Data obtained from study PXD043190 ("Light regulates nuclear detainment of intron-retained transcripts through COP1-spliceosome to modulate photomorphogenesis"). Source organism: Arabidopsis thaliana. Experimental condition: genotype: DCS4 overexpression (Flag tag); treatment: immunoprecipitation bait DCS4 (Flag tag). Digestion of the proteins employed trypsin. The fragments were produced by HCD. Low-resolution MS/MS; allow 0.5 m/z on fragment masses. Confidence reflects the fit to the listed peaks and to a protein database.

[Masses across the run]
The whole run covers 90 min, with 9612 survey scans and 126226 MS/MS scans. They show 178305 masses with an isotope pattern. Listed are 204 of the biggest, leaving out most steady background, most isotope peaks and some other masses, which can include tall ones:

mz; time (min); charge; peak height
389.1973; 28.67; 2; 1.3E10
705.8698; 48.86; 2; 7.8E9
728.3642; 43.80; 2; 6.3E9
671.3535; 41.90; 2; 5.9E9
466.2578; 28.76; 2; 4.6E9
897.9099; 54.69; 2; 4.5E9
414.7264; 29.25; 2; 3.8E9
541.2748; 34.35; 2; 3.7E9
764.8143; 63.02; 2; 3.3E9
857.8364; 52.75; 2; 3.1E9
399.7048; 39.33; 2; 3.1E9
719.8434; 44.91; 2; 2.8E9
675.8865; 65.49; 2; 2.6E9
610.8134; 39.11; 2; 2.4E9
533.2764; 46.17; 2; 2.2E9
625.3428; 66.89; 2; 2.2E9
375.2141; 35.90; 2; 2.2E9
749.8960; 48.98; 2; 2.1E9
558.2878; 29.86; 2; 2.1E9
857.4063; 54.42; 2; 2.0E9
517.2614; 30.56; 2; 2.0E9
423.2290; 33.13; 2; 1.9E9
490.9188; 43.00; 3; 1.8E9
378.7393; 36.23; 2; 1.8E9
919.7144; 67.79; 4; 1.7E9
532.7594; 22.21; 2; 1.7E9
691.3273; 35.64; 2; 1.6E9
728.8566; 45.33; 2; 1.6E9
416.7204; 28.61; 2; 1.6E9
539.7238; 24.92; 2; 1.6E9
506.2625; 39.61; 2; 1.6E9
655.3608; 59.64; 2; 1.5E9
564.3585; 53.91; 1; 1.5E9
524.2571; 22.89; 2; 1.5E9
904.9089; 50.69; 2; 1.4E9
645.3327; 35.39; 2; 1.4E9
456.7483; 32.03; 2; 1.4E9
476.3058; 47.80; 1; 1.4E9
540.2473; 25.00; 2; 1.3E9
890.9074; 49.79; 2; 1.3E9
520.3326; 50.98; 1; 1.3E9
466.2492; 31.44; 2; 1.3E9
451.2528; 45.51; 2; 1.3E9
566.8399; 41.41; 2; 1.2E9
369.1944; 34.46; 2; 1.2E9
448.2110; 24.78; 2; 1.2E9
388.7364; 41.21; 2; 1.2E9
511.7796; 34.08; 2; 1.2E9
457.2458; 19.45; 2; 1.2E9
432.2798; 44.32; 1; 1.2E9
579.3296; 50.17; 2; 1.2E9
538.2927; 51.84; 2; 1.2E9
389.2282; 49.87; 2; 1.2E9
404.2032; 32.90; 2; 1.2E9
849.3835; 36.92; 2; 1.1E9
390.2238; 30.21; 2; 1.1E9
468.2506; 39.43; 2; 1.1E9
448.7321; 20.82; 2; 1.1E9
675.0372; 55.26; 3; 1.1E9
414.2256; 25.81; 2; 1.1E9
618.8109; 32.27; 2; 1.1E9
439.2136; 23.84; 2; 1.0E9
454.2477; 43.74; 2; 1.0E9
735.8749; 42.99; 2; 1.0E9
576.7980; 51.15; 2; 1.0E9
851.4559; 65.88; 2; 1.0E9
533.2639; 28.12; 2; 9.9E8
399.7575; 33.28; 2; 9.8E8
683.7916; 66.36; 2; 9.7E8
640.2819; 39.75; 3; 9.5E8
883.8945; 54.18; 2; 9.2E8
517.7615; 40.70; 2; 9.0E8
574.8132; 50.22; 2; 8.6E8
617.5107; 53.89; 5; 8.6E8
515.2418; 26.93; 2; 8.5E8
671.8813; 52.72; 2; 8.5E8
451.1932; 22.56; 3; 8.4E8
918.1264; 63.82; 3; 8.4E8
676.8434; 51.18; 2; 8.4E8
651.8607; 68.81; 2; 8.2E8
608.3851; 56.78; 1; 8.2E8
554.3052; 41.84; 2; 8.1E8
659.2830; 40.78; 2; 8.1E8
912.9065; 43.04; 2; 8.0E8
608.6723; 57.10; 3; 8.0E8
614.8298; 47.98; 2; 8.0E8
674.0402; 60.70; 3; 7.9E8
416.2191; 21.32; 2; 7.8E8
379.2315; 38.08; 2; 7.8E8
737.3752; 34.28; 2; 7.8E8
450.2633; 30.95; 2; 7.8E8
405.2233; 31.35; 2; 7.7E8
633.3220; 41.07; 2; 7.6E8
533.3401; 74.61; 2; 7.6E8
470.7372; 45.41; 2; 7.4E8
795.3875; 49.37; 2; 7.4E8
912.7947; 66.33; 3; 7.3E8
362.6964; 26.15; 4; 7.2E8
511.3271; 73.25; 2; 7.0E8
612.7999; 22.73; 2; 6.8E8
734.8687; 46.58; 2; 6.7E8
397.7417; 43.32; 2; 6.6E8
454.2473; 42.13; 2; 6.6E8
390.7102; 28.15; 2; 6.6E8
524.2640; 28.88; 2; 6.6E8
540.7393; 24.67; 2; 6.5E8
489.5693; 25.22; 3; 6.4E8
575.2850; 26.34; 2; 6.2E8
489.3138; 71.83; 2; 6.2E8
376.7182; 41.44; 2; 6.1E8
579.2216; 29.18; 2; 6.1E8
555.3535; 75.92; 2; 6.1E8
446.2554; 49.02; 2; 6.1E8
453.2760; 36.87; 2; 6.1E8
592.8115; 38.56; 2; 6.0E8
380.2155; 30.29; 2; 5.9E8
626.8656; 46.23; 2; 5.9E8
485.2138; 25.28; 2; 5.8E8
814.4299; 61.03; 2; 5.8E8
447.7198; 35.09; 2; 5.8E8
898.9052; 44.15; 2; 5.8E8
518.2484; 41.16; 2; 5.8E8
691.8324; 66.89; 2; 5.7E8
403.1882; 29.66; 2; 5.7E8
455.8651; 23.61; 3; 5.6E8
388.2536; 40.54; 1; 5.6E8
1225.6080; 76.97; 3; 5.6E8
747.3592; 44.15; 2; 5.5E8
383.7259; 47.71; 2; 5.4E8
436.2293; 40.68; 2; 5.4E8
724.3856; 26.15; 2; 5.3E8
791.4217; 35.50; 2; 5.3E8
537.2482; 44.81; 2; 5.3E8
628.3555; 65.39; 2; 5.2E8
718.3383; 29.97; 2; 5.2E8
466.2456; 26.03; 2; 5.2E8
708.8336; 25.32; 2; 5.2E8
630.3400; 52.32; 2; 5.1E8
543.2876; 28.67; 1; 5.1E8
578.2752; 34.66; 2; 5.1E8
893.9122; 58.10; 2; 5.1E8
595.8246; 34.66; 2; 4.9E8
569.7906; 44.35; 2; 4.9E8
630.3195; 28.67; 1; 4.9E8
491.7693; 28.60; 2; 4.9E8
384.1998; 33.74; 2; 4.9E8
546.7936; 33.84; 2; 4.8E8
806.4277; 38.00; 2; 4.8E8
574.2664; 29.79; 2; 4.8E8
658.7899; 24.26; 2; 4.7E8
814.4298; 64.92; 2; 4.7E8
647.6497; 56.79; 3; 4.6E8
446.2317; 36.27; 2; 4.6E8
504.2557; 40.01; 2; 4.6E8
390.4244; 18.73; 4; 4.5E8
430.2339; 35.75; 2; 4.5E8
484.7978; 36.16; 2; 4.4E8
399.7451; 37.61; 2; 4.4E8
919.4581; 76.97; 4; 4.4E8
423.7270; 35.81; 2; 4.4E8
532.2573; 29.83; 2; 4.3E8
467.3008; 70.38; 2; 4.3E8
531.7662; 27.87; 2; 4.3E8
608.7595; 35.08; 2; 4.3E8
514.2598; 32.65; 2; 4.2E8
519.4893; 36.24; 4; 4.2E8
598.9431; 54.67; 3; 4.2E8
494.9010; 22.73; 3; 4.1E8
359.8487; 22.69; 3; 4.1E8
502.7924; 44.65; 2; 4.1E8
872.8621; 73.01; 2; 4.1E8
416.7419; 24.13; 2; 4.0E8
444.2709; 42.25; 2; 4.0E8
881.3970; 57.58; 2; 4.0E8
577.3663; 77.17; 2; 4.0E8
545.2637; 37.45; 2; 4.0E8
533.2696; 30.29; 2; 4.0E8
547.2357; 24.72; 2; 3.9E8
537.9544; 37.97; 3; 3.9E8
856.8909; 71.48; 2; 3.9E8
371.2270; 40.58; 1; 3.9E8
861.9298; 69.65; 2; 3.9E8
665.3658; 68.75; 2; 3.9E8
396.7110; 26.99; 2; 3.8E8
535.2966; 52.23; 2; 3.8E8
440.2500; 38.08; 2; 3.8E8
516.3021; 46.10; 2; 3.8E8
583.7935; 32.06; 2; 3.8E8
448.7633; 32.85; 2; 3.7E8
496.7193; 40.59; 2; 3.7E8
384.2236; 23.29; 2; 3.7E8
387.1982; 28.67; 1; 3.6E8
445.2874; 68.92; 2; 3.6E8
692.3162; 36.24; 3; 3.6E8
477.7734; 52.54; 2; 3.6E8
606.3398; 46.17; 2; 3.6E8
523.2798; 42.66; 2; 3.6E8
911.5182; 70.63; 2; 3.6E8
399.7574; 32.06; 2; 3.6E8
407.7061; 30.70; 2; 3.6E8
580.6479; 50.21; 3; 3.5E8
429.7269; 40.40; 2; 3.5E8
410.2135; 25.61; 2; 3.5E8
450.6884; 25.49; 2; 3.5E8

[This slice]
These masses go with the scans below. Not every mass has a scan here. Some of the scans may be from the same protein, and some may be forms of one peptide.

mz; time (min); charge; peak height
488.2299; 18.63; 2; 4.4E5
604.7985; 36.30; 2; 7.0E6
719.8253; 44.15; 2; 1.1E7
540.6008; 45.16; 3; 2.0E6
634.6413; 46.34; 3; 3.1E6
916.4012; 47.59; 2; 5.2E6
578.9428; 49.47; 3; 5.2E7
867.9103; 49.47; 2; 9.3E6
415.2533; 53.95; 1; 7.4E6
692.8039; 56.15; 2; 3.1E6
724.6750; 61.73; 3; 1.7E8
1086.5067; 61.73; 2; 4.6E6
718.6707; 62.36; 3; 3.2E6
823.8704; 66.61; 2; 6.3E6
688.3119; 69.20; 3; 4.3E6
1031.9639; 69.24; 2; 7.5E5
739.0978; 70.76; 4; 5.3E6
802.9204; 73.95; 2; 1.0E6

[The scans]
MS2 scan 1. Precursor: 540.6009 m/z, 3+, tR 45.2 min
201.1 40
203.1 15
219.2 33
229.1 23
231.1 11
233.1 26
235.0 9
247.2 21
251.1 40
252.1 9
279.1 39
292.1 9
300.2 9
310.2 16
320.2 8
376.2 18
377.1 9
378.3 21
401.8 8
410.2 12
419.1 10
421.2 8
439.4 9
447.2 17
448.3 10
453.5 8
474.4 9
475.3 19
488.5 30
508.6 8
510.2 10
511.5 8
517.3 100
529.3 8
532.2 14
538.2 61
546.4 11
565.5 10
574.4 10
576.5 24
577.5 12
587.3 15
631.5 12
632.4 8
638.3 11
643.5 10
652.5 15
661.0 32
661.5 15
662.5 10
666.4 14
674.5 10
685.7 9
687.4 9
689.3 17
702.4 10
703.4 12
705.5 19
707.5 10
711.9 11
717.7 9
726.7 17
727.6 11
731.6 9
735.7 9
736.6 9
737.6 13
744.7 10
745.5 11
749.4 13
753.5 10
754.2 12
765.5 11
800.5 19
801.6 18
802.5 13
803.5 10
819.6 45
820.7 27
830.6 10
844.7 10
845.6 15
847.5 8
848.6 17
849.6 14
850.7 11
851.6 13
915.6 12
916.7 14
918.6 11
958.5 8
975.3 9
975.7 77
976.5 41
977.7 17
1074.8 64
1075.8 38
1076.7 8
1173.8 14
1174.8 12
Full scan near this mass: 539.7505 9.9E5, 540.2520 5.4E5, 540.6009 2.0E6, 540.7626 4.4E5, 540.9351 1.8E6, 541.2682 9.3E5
Marked peaks: 439.4 is y3, 576.5 is y4, 705.5 is y5, 819.6 is y6, 918.6 is y7, 975.7 is y8, 488.5 is y8²⁺, 1074.8 is y9, 538.2 is y9²⁺, 1173.8 is y10, 661.0 is y11²⁺, 726.7 is y12²⁺, 517.3 is y13³⁺, 546.4 is b5, 915.6 is b9, 737.6 is b13²⁺, 687.4 is y5-H2O, 320.2 is y8-H2O³⁺, 577.5 is y4+i, 820.7 is y6+i, 976.5 is y8+i, 1075.8 is y9+i, 1174.8 is y10+i
Peptide: APMFVVGVNEHEYK (confidence 0.99)
Protein: Glyceraldehyde-3-phosphate dehydrogenase GAPC1, cytosolic (GAPC1, P25858) (or a close relative)

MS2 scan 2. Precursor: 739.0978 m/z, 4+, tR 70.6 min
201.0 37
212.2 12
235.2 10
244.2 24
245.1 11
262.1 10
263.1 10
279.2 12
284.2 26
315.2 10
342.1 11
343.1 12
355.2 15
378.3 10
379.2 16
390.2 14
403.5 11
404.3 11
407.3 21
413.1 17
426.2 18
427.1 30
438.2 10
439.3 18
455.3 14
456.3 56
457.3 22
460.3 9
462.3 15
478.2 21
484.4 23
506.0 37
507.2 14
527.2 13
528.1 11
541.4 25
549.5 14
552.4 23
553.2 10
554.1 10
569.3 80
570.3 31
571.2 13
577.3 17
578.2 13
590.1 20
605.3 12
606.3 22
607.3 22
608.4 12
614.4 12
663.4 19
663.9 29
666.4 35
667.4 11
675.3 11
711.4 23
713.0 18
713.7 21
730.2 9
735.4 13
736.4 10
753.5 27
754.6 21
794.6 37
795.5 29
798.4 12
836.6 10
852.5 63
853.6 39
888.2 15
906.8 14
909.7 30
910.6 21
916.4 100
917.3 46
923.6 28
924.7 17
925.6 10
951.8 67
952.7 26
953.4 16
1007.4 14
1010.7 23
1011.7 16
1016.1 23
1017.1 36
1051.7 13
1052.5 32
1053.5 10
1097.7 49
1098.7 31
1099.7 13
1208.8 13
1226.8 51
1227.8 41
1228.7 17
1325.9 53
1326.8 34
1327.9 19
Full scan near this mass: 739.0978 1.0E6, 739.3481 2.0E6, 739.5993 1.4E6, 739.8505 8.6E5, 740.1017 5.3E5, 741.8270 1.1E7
Marked peaks: 262.1 is y2, 390.2 is y3, 606.3 is y5, 753.5 is y6, 909.7 is y8, 1010.7 is y9, 506.0 is y9²⁺, 1097.7 is y10, 549.5 is y10²⁺, 1226.8 is y11, 1325.9 is y12, 713.0 is y13²⁺, 794.6 is y14²⁺, 916.4 is y17²⁺, 951.8 is y18²⁺, 1016.1 is y19²⁺, 212.2 is b2, 456.3 is b4, 569.3 is b5, 666.4 is b6, 923.6 is b8, 1052.5 is b9, 438.2 is b4-H2O, 439.3 is b4-NH3, 552.4 is b5-NH3, 852.5 is y7 or b7, 1051.7 is y20²⁺ or b20²⁺, 457.3 is b4+i, 553.2 is b5-NH3+i, 570.3 is b5+i, 667.4 is b6+i, 910.6 is y8+i, 924.7 is b8+i, 1011.7 is y9+i, 1053.5 is b9+i, 1098.7 is y10+i, 1227.8 is y11+i, 1326.8 is y12+i
Peptide: NPEDIPWAEAGADYVVESTGVFTDKDK (confidence 0.99)
Protein: Glyceraldehyde-3-phosphate dehydrogenase GAPC1, cytosolic (GAPC1, P25858)

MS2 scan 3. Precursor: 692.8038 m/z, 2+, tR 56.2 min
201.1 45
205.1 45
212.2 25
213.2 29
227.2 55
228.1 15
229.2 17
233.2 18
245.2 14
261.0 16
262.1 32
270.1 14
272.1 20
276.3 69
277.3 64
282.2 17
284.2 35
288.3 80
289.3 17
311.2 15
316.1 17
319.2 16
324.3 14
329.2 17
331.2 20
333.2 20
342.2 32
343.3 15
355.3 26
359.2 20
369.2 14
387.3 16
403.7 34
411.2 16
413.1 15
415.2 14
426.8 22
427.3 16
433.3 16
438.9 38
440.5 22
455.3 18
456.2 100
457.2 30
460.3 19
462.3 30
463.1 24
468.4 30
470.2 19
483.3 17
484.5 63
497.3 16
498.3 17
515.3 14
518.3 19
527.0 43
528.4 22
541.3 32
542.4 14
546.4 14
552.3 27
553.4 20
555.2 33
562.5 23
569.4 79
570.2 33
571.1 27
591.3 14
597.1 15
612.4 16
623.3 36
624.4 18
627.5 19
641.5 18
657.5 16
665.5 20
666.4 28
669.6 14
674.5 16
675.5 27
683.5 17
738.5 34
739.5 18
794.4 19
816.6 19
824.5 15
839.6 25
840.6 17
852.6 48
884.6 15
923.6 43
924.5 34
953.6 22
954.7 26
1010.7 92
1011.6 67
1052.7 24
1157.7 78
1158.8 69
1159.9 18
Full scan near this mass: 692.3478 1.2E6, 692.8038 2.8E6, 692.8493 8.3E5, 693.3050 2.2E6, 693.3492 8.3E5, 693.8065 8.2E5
Compared with scan 2, the neutral mass is about 1568.77 Da lighter. Recurring here: that scan's b2, b4, b5, b6, b8 and b9.
Marked peaks: 205.1 is y2, 262.1 is y3, 333.2 is y4, 462.3 is y5, 816.6 is y8, 212.2 is b2, 456.2 is b4, 569.4 is b5, 666.4 is b6, 852.6 is b7, 923.6 is b8, 1052.7 is b9, 324.3 is b3-NH3, 552.3 is b5-NH3, 457.2 is b4+i, 570.2 is b5+i
Peptide: NPEDIPWAEAGAD (confidence 0.99)
Protein: Glyceraldehyde-3-phosphate dehydrogenase GAPC1, cytosolic (GAPC1, P25858)

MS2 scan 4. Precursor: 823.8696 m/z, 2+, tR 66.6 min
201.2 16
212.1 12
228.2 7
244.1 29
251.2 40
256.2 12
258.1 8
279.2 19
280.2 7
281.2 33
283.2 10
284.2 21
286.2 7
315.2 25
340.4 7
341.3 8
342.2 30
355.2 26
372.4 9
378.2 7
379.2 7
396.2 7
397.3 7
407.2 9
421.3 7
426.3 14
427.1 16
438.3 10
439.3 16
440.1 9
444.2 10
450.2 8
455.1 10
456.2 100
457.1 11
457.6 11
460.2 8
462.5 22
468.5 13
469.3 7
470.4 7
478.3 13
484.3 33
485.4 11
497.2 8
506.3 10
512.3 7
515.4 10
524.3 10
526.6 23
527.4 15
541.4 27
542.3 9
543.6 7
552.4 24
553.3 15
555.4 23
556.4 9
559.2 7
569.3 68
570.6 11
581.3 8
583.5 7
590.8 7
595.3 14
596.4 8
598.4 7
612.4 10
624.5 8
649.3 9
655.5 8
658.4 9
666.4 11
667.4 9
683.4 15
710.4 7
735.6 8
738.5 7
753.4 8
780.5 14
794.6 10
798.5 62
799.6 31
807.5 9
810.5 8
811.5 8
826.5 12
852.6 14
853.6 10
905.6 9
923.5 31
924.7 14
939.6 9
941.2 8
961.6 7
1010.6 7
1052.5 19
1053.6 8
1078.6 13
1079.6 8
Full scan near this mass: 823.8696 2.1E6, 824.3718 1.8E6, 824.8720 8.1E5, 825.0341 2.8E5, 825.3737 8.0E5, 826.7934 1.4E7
Against scan 3, this peptide measures about 262.13 Da heavier. The peaks in common include that scan's b2, b4, b5, b6, b8 and b9. Moved by the same mass: scan 3's y3 to 524.3 (y5 here), y4 to 595.3 (y6 here), y8 to 1078.6 (y10 here).
Marked peaks: 281.2 is y2, 396.2 is y3, 524.3 is y5, 595.3 is y6, 1078.6 is y10, 212.1 is b2, 341.3 is b3, 456.2 is b4, 569.3 is b5, 666.4 is b6, 923.5 is b8, 1052.5 is b9, 378.2 is y3-H2O, 379.2 is y3-NH3, 506.3 is y5-H2O, 438.3 is b4-H2O, 439.3 is b4-NH3, 552.4 is b5-NH3, 649.3 is b6-NH3, 541.4 is a5, 457.1 is b4+i, 1053.6 is b9+i, 1079.6 is y10+i
Peptide: NPEDIPWAEAGADYV (confidence 0.99)
Protein: Glyceraldehyde-3-phosphate dehydrogenase GAPC1, cytosolic (GAPC1, P25858)

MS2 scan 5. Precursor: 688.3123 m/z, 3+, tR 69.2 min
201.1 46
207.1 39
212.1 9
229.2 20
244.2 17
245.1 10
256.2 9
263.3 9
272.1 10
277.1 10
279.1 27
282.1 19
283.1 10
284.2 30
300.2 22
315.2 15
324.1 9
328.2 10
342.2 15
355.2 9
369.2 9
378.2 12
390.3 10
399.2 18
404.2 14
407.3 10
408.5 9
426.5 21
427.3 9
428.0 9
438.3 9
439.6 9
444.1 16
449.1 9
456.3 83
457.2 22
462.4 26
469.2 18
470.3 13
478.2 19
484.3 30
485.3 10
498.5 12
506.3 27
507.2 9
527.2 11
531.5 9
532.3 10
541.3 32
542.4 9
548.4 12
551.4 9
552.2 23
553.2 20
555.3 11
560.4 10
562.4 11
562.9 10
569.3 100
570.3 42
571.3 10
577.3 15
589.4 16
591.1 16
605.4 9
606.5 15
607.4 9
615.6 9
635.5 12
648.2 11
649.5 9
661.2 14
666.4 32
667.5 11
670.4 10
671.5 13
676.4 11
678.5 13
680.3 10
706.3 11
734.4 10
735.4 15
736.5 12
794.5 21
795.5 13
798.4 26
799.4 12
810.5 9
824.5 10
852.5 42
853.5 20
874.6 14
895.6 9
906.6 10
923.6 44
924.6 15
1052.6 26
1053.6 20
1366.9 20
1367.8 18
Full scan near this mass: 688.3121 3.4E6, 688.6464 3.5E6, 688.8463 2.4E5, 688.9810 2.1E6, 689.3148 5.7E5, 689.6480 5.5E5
Relative to scan 4, this peptide measures about 416.19 Da heavier. The peaks in common include scan 4's b2, b4, b5, b6, b8 and b9.
Marked peaks: 207.1 is y2, 212.1 is b2, 456.3 is b4, 569.3 is b5, 666.4 is b6, 852.5 is b7, 923.6 is b8, 1052.6 is b9, 562.4 is b10²⁺, 591.1 is b11²⁺, 438.3 is b4-H2O, 541.3 is a5, 824.5 is a7, 457.2 is b4+i, 570.3 is b5+i, 667.5 is b6+i, 853.5 is b7+i, 924.6 is b8+i, 1053.6 is b9+i
Peptide: NPEDIPWAEAGADYVVEST (confidence 0.99)
Protein: Glyceraldehyde-3-phosphate dehydrogenase GAPC1, cytosolic (GAPC1, P25858)

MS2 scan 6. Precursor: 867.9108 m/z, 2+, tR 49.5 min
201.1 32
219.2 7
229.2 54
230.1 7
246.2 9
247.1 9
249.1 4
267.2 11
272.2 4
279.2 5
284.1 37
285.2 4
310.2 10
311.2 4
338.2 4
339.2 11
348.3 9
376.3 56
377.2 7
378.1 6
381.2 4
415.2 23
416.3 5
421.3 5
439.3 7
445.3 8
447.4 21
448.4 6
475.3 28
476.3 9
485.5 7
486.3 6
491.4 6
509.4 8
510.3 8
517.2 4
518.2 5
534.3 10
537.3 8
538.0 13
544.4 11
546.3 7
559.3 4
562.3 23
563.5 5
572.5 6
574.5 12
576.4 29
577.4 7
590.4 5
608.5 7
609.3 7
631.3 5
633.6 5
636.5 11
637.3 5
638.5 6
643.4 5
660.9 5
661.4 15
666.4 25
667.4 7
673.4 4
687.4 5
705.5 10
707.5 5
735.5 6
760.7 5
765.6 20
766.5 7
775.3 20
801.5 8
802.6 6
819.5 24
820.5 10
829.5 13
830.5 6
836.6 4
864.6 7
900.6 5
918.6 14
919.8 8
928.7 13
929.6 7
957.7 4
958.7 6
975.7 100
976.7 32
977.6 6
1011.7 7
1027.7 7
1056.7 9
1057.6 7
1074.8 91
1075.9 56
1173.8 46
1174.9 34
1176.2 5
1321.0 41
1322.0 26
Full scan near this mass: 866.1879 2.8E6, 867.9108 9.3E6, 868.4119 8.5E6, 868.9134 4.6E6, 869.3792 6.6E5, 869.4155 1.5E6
Against scan 1, the neutral mass is about 115.03 Da heavier. Shared peaks include scan 1's y4, y5, y6, y7, y8, y9, y9²⁺ and y10. Moved by the same mass: that scan's b5 to 661.4 (b6 here).
Marked peaks: 310.2 is y2, 439.3 is y3, 576.4 is y4, 705.5 is y5, 819.5 is y6, 918.6 is y7, 975.7 is y8, 1074.8 is y9, 538.0 is y9²⁺, 1173.8 is y10, 1321.0 is y11, 775.3 is y13²⁺, 284.1 is b3, 415.2 is b4, 562.3 is b5, 661.4 is b6, 760.7 is b7, 421.3 is y3-H2O, 687.4 is y5-H2O, 900.6 is y7-H2O, 957.7 is y8-H2O, 958.7 is y8-NH3, 1056.7 is y9-H2O, 544.4 is b5-H2O, 643.4 is b6-H2O, 534.3 is a5, 633.6 is a6, 416.3 is b4+i, 563.5 is b5+i, 577.4 is y4+i, 820.5 is y6+i, 919.8 is y7+i, 976.7 is y8+i, 1075.9 is y9+i, 1174.9 is y10+i, 1322.0 is y11+i
Peptide: DAPMFVVGVNEHEYK (confidence 0.99)
Protein: Glyceraldehyde-3-phosphate dehydrogenase GAPC1, cytosolic (GAPC1, P25858) (or a close relative)

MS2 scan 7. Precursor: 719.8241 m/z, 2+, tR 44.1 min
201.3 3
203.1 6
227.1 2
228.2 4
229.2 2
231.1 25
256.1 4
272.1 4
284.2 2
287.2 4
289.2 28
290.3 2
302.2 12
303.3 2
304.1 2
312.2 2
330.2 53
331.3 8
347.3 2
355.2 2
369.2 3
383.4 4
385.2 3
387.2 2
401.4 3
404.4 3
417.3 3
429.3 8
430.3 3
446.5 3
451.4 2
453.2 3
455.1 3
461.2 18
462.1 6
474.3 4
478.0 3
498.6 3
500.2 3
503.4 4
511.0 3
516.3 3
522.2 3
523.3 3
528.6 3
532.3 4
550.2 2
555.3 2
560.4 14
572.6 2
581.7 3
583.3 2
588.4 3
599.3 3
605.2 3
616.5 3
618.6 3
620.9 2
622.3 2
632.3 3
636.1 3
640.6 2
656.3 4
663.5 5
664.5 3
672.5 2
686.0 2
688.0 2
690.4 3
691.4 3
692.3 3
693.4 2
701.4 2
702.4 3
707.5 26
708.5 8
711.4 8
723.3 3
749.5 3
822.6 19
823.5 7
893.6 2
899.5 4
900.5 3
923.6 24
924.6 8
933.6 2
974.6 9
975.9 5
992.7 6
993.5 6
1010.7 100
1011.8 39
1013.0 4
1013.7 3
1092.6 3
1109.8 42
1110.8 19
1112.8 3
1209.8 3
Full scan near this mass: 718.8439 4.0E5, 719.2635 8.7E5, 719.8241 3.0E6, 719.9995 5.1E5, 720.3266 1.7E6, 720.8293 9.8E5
Marked peaks: 289.2 is y2, 404.4 is y3, 461.2 is y4, 560.4 is y5, 707.5 is y6, 822.6 is y7, 923.6 is y8, 1010.7 is y9, 1109.8 is y10, 231.1 is b2, 330.2 is b3, 429.3 is b4, 516.3 is b5, 992.7 is y9-H2O, 1092.6 is y10-NH3, 302.2 is a3, 401.4 is a4, 430.3 is b4+i, 462.1 is y4+i, 708.5 is y6+i, 823.5 is y7+i, 924.6 is y8+i, 1011.8 is y9+i, 1110.8 is y10+i
Peptide: DDVVSTDFVGDNR (confidence 0.99)
Protein: Glyceraldehyde-3-phosphate dehydrogenase GAPC1, cytosolic (GAPC1, P25858) (or a close relative)

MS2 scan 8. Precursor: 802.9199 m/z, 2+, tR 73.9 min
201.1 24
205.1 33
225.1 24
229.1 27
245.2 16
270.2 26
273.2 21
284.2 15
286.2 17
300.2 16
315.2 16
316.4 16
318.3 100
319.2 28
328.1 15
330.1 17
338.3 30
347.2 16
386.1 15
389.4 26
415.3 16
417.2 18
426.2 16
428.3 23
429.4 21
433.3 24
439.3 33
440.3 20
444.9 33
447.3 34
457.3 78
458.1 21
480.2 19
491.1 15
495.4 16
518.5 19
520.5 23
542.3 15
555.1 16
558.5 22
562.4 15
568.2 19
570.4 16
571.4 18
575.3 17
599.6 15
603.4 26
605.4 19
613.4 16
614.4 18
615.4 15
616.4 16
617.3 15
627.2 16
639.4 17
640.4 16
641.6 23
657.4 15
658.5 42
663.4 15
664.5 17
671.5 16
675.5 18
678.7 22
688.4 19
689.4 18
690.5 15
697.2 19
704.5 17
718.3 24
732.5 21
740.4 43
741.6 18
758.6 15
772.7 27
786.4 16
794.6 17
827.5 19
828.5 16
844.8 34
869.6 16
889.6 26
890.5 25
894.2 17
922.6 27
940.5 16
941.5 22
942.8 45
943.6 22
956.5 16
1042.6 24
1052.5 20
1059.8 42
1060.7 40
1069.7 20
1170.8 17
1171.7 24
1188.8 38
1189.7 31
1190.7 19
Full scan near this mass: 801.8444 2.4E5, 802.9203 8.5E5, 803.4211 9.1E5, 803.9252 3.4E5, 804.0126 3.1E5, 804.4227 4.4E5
Marked peaks: 457.3 is y4, 657.4 is y6, 758.6 is y7, 889.6 is y8, 1059.8 is y10, 1188.8 is y11, 205.1 is b2, 318.3 is b3, 417.2 is b4, 603.4 is b6, 300.2 is b3-H2O, 389.4 is a4, 518.5 is a5, 575.3 is a6, 1189.7 is y11+i
Peptide: FGIVEGLMTTVHSIT (confidence 0.99)
Protein: Glyceraldehyde-3-phosphate dehydrogenase GAPC1, cytosolic (GAPC1, P25858) (or a close relative)

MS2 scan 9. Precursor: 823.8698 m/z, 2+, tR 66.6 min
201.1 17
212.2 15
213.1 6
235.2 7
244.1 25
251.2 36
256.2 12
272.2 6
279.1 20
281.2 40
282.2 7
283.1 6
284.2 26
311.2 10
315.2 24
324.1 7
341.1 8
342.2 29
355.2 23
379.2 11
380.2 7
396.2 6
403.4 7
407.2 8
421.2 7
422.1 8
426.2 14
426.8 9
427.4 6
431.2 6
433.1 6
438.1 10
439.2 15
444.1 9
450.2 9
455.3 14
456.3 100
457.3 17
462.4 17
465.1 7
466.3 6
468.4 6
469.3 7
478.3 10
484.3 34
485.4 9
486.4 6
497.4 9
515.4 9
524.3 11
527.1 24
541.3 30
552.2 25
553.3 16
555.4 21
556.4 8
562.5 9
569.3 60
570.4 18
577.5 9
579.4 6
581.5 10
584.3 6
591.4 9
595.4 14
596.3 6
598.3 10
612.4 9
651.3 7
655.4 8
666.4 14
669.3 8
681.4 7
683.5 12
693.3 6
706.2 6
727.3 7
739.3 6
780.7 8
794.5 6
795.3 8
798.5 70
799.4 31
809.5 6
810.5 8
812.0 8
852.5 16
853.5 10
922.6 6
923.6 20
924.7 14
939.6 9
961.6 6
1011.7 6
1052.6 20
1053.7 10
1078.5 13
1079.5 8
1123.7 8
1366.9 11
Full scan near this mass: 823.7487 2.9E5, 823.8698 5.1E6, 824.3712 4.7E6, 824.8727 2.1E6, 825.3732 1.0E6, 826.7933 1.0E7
Same precursor as scan 4 and at about the same time. Shared peaks include scan 4's b6, b8, b9, y2, y3, y5, y6 and y10.
Marked peaks: 281.2 is y2, 396.2 is y3, 524.3 is y5, 595.4 is y6, 795.3 is y8, 1078.5 is y10, 212.2 is b2, 341.1 is b3, 456.3 is b4, 569.3 is b5, 666.4 is b6, 852.5 is b7, 923.6 is b8, 1052.6 is b9, 1123.7 is b10, 324.1 is b3-NH3, 438.1 is b4-H2O, 439.2 is b4-NH3, 552.2 is b5-NH3, 541.3 is a5, 457.3 is b4+i, 570.4 is b5+i, 596.3 is y6+i, 853.5 is b7+i, 924.7 is b8+i, 1053.7 is b9+i, 1079.5 is y10+i
Peptide: NPEDIPWAEAGADYV (confidence 0.99)
Protein: Glyceraldehyde-3-phosphate dehydrogenase GAPC1, cytosolic (GAPC1, P25858)

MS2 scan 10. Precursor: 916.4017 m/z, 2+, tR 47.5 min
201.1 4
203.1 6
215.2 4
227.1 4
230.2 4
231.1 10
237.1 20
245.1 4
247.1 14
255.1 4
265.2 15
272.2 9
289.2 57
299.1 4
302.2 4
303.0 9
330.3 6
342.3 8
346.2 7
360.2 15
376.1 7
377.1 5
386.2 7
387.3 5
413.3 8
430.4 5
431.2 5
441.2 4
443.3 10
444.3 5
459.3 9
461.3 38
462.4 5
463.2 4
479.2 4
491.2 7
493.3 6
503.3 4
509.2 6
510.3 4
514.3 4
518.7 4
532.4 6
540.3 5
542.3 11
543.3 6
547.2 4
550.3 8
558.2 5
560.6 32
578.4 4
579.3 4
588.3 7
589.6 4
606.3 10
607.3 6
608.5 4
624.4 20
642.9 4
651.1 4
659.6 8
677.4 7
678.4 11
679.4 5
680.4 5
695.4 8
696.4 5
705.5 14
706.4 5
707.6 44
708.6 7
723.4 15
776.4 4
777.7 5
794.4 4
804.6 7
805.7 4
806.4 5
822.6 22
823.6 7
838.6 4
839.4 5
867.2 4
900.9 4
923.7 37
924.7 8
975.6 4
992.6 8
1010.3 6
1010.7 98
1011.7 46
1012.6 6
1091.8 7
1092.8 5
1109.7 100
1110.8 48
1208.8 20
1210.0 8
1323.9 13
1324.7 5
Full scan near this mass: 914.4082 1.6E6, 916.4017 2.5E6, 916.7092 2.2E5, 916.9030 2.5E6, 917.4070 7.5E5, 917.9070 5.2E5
Compared with scan 7, the neutral mass is about 393.16 Da heavier. The peaks in common include scan 7's y2, y4, y5, y6, y8, y9 and y10. Moved by the same mass: that scan's b2 to 624.4 (b5 here), b3 to 723.4 (b6 here).
Marked peaks: 289.2 is y2, 461.3 is y4, 560.6 is y5, 707.6 is y6, 923.7 is y8, 1010.7 is y9, 1109.7 is y10, 1208.8 is y11, 1323.9 is y12, 265.2 is b2, 624.4 is b5, 723.4 is b6, 272.2 is y2-NH3, 443.3 is y4-H2O, 1091.8 is y10-H2O, 606.3 is b5-H2O, 705.5 is b6-H2O, 237.1 is a2, 695.4 is a6, 822.6 is y7 or b7, 992.6 is b9-H2O or y9-H2O, 706.4 is b6-H2O+i, 708.6 is y6+i, 924.7 is y8+i, 1011.7 is y9+i, 1110.8 is y10+i
Peptide: YTEDDVVSTDFVGDNR (confidence 0.99)
Protein: Glyceraldehyde-3-phosphate dehydrogenase GAPC1, cytosolic (GAPC1, P25858) (or a close relative)

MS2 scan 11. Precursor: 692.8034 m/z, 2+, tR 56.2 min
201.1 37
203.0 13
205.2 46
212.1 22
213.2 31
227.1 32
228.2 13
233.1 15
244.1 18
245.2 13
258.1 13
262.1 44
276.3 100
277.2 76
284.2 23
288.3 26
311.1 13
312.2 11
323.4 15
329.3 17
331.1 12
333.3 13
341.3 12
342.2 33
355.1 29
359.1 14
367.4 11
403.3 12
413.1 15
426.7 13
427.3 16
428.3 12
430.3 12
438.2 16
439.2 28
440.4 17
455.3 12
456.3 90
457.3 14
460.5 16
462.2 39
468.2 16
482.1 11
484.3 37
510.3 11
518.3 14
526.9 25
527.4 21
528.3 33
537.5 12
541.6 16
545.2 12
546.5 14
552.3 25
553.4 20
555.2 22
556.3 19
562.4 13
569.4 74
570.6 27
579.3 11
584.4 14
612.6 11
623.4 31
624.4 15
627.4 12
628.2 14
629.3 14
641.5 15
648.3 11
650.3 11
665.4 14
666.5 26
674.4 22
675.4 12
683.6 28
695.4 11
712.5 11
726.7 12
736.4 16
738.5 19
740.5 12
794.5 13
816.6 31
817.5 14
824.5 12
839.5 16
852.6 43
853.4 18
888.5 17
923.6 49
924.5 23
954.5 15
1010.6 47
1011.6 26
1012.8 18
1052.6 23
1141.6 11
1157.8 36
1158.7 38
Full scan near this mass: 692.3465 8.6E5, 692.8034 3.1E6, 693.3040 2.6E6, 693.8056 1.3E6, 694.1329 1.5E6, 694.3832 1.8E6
The same precursor as scan 3 and at about the same time. The peaks in common include that scan's b7, b8, b9, y2, y3, y4, y5 and y8.
Marked peaks: 205.2 is y2, 262.1 is y3, 333.3 is y4, 462.2 is y5, 816.6 is y8, 212.1 is b2, 341.3 is b3, 456.3 is b4, 569.4 is b5, 666.5 is b6, 852.6 is b7, 923.6 is b8, 1052.6 is b9, 323.4 is b3-H2O, 438.2 is b4-H2O, 439.2 is b4-NH3, 552.3 is b5-NH3, 648.3 is b6-H2O, 457.3 is b4+i, 570.6 is b5+i, 817.5 is y8+i, 853.4 is b7+i, 924.5 is b8+i
Peptide: NPEDIPWAEAGAD (confidence 0.99)
Protein: Glyceraldehyde-3-phosphate dehydrogenase GAPC1, cytosolic (GAPC1, P25858)

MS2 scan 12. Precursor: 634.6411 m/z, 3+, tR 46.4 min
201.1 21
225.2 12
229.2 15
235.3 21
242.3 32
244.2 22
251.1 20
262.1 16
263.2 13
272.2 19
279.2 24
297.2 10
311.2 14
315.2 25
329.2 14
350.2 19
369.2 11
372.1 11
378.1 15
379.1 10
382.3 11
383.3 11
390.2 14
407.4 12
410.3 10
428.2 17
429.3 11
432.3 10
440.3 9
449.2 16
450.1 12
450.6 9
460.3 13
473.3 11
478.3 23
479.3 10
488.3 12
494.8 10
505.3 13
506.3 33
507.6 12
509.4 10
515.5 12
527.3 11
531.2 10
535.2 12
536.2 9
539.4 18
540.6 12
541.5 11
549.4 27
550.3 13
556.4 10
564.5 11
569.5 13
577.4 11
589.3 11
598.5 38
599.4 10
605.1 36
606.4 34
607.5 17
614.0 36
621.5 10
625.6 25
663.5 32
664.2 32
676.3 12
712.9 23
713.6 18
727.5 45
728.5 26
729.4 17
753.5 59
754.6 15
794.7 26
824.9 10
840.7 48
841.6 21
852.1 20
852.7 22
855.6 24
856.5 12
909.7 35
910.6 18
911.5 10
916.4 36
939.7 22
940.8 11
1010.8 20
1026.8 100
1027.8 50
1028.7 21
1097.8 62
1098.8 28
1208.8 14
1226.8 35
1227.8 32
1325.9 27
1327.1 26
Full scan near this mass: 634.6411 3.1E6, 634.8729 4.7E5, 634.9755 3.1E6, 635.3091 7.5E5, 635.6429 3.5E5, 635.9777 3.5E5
Compared with scan 2, this peptide measures about 1051.46 Da lighter. The peaks in common include that scan's y6, y8, y9, y10, y11, y12, y14²⁺ and y17²⁺.
Marked peaks: 606.4 is y5, 753.5 is y6, 852.7 is y7, 909.7 is y8, 1010.8 is y9, 1097.8 is y10, 1226.8 is y11, 614.0 is y11²⁺, 1325.9 is y12, 663.5 is y12²⁺, 794.7 is y14²⁺, 852.1 is y15²⁺, 916.4 is y17²⁺, 577.4 is b6, 549.4 is y10²⁺ or a6, 607.5 is y5+i, 754.6 is y6+i, 910.6 is y8+i, 1098.8 is y10+i, 1227.8 is y11+i, 1327.1 is y12+i
Peptide: AGADYVVESTGVFTDKDK (confidence 0.99)
Protein: Glyceraldehyde-3-phosphate dehydrogenase GAPC1, cytosolic (GAPC1, P25858)

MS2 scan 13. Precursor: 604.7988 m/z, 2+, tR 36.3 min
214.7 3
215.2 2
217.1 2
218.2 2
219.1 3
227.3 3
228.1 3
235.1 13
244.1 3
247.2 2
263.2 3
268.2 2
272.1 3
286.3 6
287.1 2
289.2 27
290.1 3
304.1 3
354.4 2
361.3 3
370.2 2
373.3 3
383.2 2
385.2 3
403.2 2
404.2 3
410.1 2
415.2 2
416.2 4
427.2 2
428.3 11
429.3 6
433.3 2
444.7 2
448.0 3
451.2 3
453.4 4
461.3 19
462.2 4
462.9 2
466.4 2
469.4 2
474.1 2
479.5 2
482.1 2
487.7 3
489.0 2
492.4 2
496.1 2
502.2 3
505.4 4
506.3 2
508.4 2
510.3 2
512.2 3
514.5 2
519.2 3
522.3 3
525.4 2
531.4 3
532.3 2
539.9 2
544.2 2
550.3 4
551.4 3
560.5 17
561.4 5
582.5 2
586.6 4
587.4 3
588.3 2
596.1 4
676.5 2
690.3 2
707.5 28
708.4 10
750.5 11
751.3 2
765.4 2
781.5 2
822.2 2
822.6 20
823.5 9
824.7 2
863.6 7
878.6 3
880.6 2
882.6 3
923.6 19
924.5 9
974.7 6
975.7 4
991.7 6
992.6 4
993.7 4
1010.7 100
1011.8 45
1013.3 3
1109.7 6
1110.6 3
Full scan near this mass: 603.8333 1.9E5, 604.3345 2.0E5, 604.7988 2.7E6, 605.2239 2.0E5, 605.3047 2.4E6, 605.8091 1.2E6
Relative to scan 7, the neutral mass is about 230.05 Da lighter. The peaks in common include scan 7's y2, y4, y5, y6, y7, y8, y9 and y10. Moved by the same mass: that scan's b5 to 286.3 (b3 here).
Marked peaks: 289.2 is y2, 461.3 is y4, 560.5 is y5, 707.5 is y6, 822.6 is y7, 923.6 is y8, 1010.7 is y9, 1109.7 is y10, 286.3 is b3, 462.2 is y4+i, 561.4 is y5+i, 708.4 is y6+i, 823.5 is y7+i, 924.5 is y8+i, 1011.8 is y9+i, 1110.6 is y10+i
Peptide: VVSTDFVGDNR (confidence 0.99)
Protein: Glyceraldehyde-3-phosphate dehydrogenase GAPC1, cytosolic (GAPC1, P25858) (or a close relative)

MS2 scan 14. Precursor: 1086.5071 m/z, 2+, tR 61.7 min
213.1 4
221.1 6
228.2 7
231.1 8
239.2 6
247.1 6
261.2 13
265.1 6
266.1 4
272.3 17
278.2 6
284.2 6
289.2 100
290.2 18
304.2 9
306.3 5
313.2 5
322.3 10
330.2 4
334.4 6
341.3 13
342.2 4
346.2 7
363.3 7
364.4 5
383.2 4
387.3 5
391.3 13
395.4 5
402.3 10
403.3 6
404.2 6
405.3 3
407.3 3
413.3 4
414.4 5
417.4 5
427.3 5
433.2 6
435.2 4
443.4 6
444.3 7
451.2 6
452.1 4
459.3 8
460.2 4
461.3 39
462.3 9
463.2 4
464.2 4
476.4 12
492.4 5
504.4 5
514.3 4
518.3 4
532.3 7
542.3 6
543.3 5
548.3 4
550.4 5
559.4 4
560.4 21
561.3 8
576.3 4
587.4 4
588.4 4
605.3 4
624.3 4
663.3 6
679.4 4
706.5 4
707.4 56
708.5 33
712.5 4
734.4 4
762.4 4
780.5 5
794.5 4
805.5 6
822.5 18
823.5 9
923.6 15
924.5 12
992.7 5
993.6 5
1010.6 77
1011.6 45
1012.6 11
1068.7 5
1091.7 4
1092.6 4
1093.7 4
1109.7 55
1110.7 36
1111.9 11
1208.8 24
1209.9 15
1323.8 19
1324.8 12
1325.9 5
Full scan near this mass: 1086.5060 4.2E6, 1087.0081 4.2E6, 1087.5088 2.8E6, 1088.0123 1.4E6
Relative to scan 10, the neutral mass is about 340.21 Da heavier. Recurring here: that scan's y4, y5, y6, y8, y9, y10, y11 and y12.
Marked peaks: 289.2 is y2, 461.3 is y4, 560.4 is y5, 707.4 is y6, 822.5 is y7, 923.6 is y8, 1010.6 is y9, 1109.7 is y10, 1208.8 is y11, 1323.8 is y12, 284.2 is b3, 341.3 is b4, 504.4 is b5, 734.4 is b7, 272.3 is y2-NH3, 387.3 is y3-NH3, 443.4 is y4-H2O, 444.3 is y4-NH3, 805.5 is y7-NH3, 1091.7 is y10-H2O, 587.4 is b6-H2O, 476.4 is a5, 706.5 is a7, 462.3 is y4+i, 561.3 is y5+i, 708.5 is y6+i, 823.5 is y7+i, 1011.6 is y9+i, 1110.7 is y10+i, 1209.9 is y11+i, 1324.8 is y12+i
Peptide: GILGYTEDDVVSTDFVGDNR (confidence 0.99)
Protein: Glyceraldehyde-3-phosphate dehydrogenase GAPC1, cytosolic (GAPC1, P25858) (or a close relative)

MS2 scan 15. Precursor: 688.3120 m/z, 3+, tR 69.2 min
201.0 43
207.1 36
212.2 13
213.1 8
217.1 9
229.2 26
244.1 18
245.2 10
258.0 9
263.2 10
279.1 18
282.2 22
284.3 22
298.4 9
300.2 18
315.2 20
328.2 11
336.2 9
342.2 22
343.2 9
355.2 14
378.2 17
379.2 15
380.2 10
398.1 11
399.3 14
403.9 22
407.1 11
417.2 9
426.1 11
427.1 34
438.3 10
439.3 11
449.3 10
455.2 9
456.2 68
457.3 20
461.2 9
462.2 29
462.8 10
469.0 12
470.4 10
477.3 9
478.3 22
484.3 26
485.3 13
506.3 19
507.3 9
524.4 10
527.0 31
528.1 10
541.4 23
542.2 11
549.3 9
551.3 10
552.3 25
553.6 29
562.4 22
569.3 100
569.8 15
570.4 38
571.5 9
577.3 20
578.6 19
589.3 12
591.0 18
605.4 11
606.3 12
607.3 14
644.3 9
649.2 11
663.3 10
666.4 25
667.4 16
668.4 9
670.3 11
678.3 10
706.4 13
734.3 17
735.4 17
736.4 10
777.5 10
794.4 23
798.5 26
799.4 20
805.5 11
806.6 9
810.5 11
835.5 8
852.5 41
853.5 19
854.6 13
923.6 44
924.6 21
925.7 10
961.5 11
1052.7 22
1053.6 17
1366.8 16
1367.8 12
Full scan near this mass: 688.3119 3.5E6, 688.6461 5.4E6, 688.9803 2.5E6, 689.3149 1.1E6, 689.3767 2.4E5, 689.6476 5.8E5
Same precursor as scan 5 and at about the same time. Shared peaks include that scan's b5, b6, b7, b8, b9, b10²⁺, b11²⁺ and y2.
Marked peaks: 207.1 is y2, 336.2 is y3, 212.2 is b2, 456.2 is b4, 569.3 is b5, 666.4 is b6, 852.5 is b7, 427.1 is b7²⁺, 923.6 is b8, 1052.7 is b9, 527.0 is b9²⁺, 562.4 is b10²⁺, 591.0 is b11²⁺, 1366.8 is b13, 794.4 is y7-H2O, 439.3 is b4-NH3, 551.3 is b5-H2O, 552.3 is b5-NH3, 835.5 is b7-NH3, 457.3 is b4+i, 853.5 is b7+i, 924.6 is b8+i, 1053.6 is b9+i, 1367.8 is b13+i
Peptide: NPEDIPWAEAGADYVVEST (confidence 0.99)
Protein: Glyceraldehyde-3-phosphate dehydrogenase GAPC1, cytosolic (GAPC1, P25858)

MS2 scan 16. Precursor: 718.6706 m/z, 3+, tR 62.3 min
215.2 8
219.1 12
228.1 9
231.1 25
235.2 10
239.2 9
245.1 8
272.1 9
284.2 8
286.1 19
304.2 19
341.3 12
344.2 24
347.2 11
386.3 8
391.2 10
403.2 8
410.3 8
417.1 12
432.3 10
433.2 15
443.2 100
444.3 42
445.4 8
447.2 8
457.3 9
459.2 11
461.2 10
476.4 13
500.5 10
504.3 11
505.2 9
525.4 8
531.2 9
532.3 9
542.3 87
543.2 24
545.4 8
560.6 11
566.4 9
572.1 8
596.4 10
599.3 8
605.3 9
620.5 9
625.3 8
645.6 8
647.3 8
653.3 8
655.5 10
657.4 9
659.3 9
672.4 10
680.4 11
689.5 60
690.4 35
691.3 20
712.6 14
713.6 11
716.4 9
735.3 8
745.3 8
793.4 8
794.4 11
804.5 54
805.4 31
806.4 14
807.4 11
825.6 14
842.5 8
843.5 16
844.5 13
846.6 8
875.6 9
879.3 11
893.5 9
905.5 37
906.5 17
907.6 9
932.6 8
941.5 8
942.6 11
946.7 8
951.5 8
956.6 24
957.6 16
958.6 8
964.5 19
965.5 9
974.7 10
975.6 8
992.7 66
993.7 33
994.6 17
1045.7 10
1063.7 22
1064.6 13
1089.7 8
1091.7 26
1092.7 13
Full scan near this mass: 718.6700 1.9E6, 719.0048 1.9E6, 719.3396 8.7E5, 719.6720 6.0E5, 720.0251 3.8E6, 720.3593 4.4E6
Marked peaks: none made
Peptide: no peptide assigned

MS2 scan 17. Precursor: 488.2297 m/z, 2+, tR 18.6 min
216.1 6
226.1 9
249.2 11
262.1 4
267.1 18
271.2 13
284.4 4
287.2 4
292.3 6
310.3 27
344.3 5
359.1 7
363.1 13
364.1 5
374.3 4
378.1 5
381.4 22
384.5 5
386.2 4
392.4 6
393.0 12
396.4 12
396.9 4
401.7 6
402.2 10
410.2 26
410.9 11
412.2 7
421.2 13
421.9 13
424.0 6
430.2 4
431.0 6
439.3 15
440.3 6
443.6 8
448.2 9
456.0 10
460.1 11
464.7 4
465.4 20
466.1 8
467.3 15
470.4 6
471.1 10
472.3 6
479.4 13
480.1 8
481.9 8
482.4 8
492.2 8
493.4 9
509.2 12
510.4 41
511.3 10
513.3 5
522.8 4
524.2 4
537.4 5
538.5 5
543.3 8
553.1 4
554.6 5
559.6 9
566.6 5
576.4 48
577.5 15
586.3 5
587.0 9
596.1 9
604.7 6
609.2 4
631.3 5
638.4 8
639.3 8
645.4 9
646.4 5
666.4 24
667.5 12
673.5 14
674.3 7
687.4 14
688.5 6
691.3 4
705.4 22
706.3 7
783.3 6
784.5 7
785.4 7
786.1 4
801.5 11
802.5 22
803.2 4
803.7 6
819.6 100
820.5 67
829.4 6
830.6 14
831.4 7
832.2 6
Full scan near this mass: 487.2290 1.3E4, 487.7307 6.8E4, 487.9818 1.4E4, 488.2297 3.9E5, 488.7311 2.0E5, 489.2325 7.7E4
Relative to scan 1, this peptide measures about 644.34 Da lighter. Shared peaks include scan 1's y3, y4, y5 and y6. Moved by the same mass: scan 1's b9 to 271.2 (b3 here).
Marked peaks: 310.3 is y2, 439.3 is y3, 576.4 is y4, 705.4 is y5, 819.6 is y6, 271.2 is b3, 537.4 is b5, 666.4 is b6, 829.4 is b7, 292.3 is y2-H2O, 687.4 is y5-H2O, 479.4 is parent-H2O²⁺, 577.5 is y4+i, 667.5 is b6+i, 688.5 is y5-H2O+i, 706.3 is y5+i, 820.5 is y6+i
Peptide: GVNEHEYK (confidence 0.99)
Protein: Glyceraldehyde-3-phosphate dehydrogenase GAPC1, cytosolic (GAPC1, P25858) (or a close relative)

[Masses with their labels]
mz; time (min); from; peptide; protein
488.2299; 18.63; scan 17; GVNEHEYK; GAPC1 (or a close relative)
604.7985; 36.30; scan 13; VVSTDFVGDNR; GAPC1 (or a close relative)
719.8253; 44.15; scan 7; DDVVSTDFVGDNR; GAPC1 (or a close relative)
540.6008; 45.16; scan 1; APMFVVGVNEHEYK; GAPC1 (or a close relative)
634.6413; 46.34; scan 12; AGADYVVESTGVFTDKDK; GAPC1
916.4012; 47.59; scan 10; YTEDDVVSTDFVGDNR; GAPC1 (or a close relative)
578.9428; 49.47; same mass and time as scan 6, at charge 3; DAPMFVVGVNEHEYK; GAPC1 (or a close relative)
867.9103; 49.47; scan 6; DAPMFVVGVNEHEYK; GAPC1 (or a close relative)
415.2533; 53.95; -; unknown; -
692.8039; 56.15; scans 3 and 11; NPEDIPWAEAGAD; GAPC1
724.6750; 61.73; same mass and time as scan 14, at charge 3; GILGYTEDDVVSTDFVGDNR; GAPC1 (or a close relative)
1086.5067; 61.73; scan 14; GILGYTEDDVVSTDFVGDNR; GAPC1 (or a close relative)
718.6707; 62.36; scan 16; unknown; -
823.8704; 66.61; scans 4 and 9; NPEDIPWAEAGADYV; GAPC1
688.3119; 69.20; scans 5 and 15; NPEDIPWAEAGADYVVEST; GAPC1
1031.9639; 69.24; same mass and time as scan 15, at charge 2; NPEDIPWAEAGADYVVEST; GAPC1
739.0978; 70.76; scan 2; NPEDIPWAEAGADYVVESTGVFTDKDK; GAPC1
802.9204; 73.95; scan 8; FGIVEGLMTTVHSIT; GAPC1 (or a close relative)

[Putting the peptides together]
- Scans 1, 2, 3, 4, 5, 6, 7, 8, 9, 10, 11, 12, 13, 14, 15 and 17: 13 peptides of Glyceraldehyde-3-phosphate dehydrogenase GAPC1, cytosolic (GAPC1, P25858). These scans cover residues 85-111, 131-145, 172-186 and 276-295 of its 338 residues. 8 of the peptides could also come from a close relative.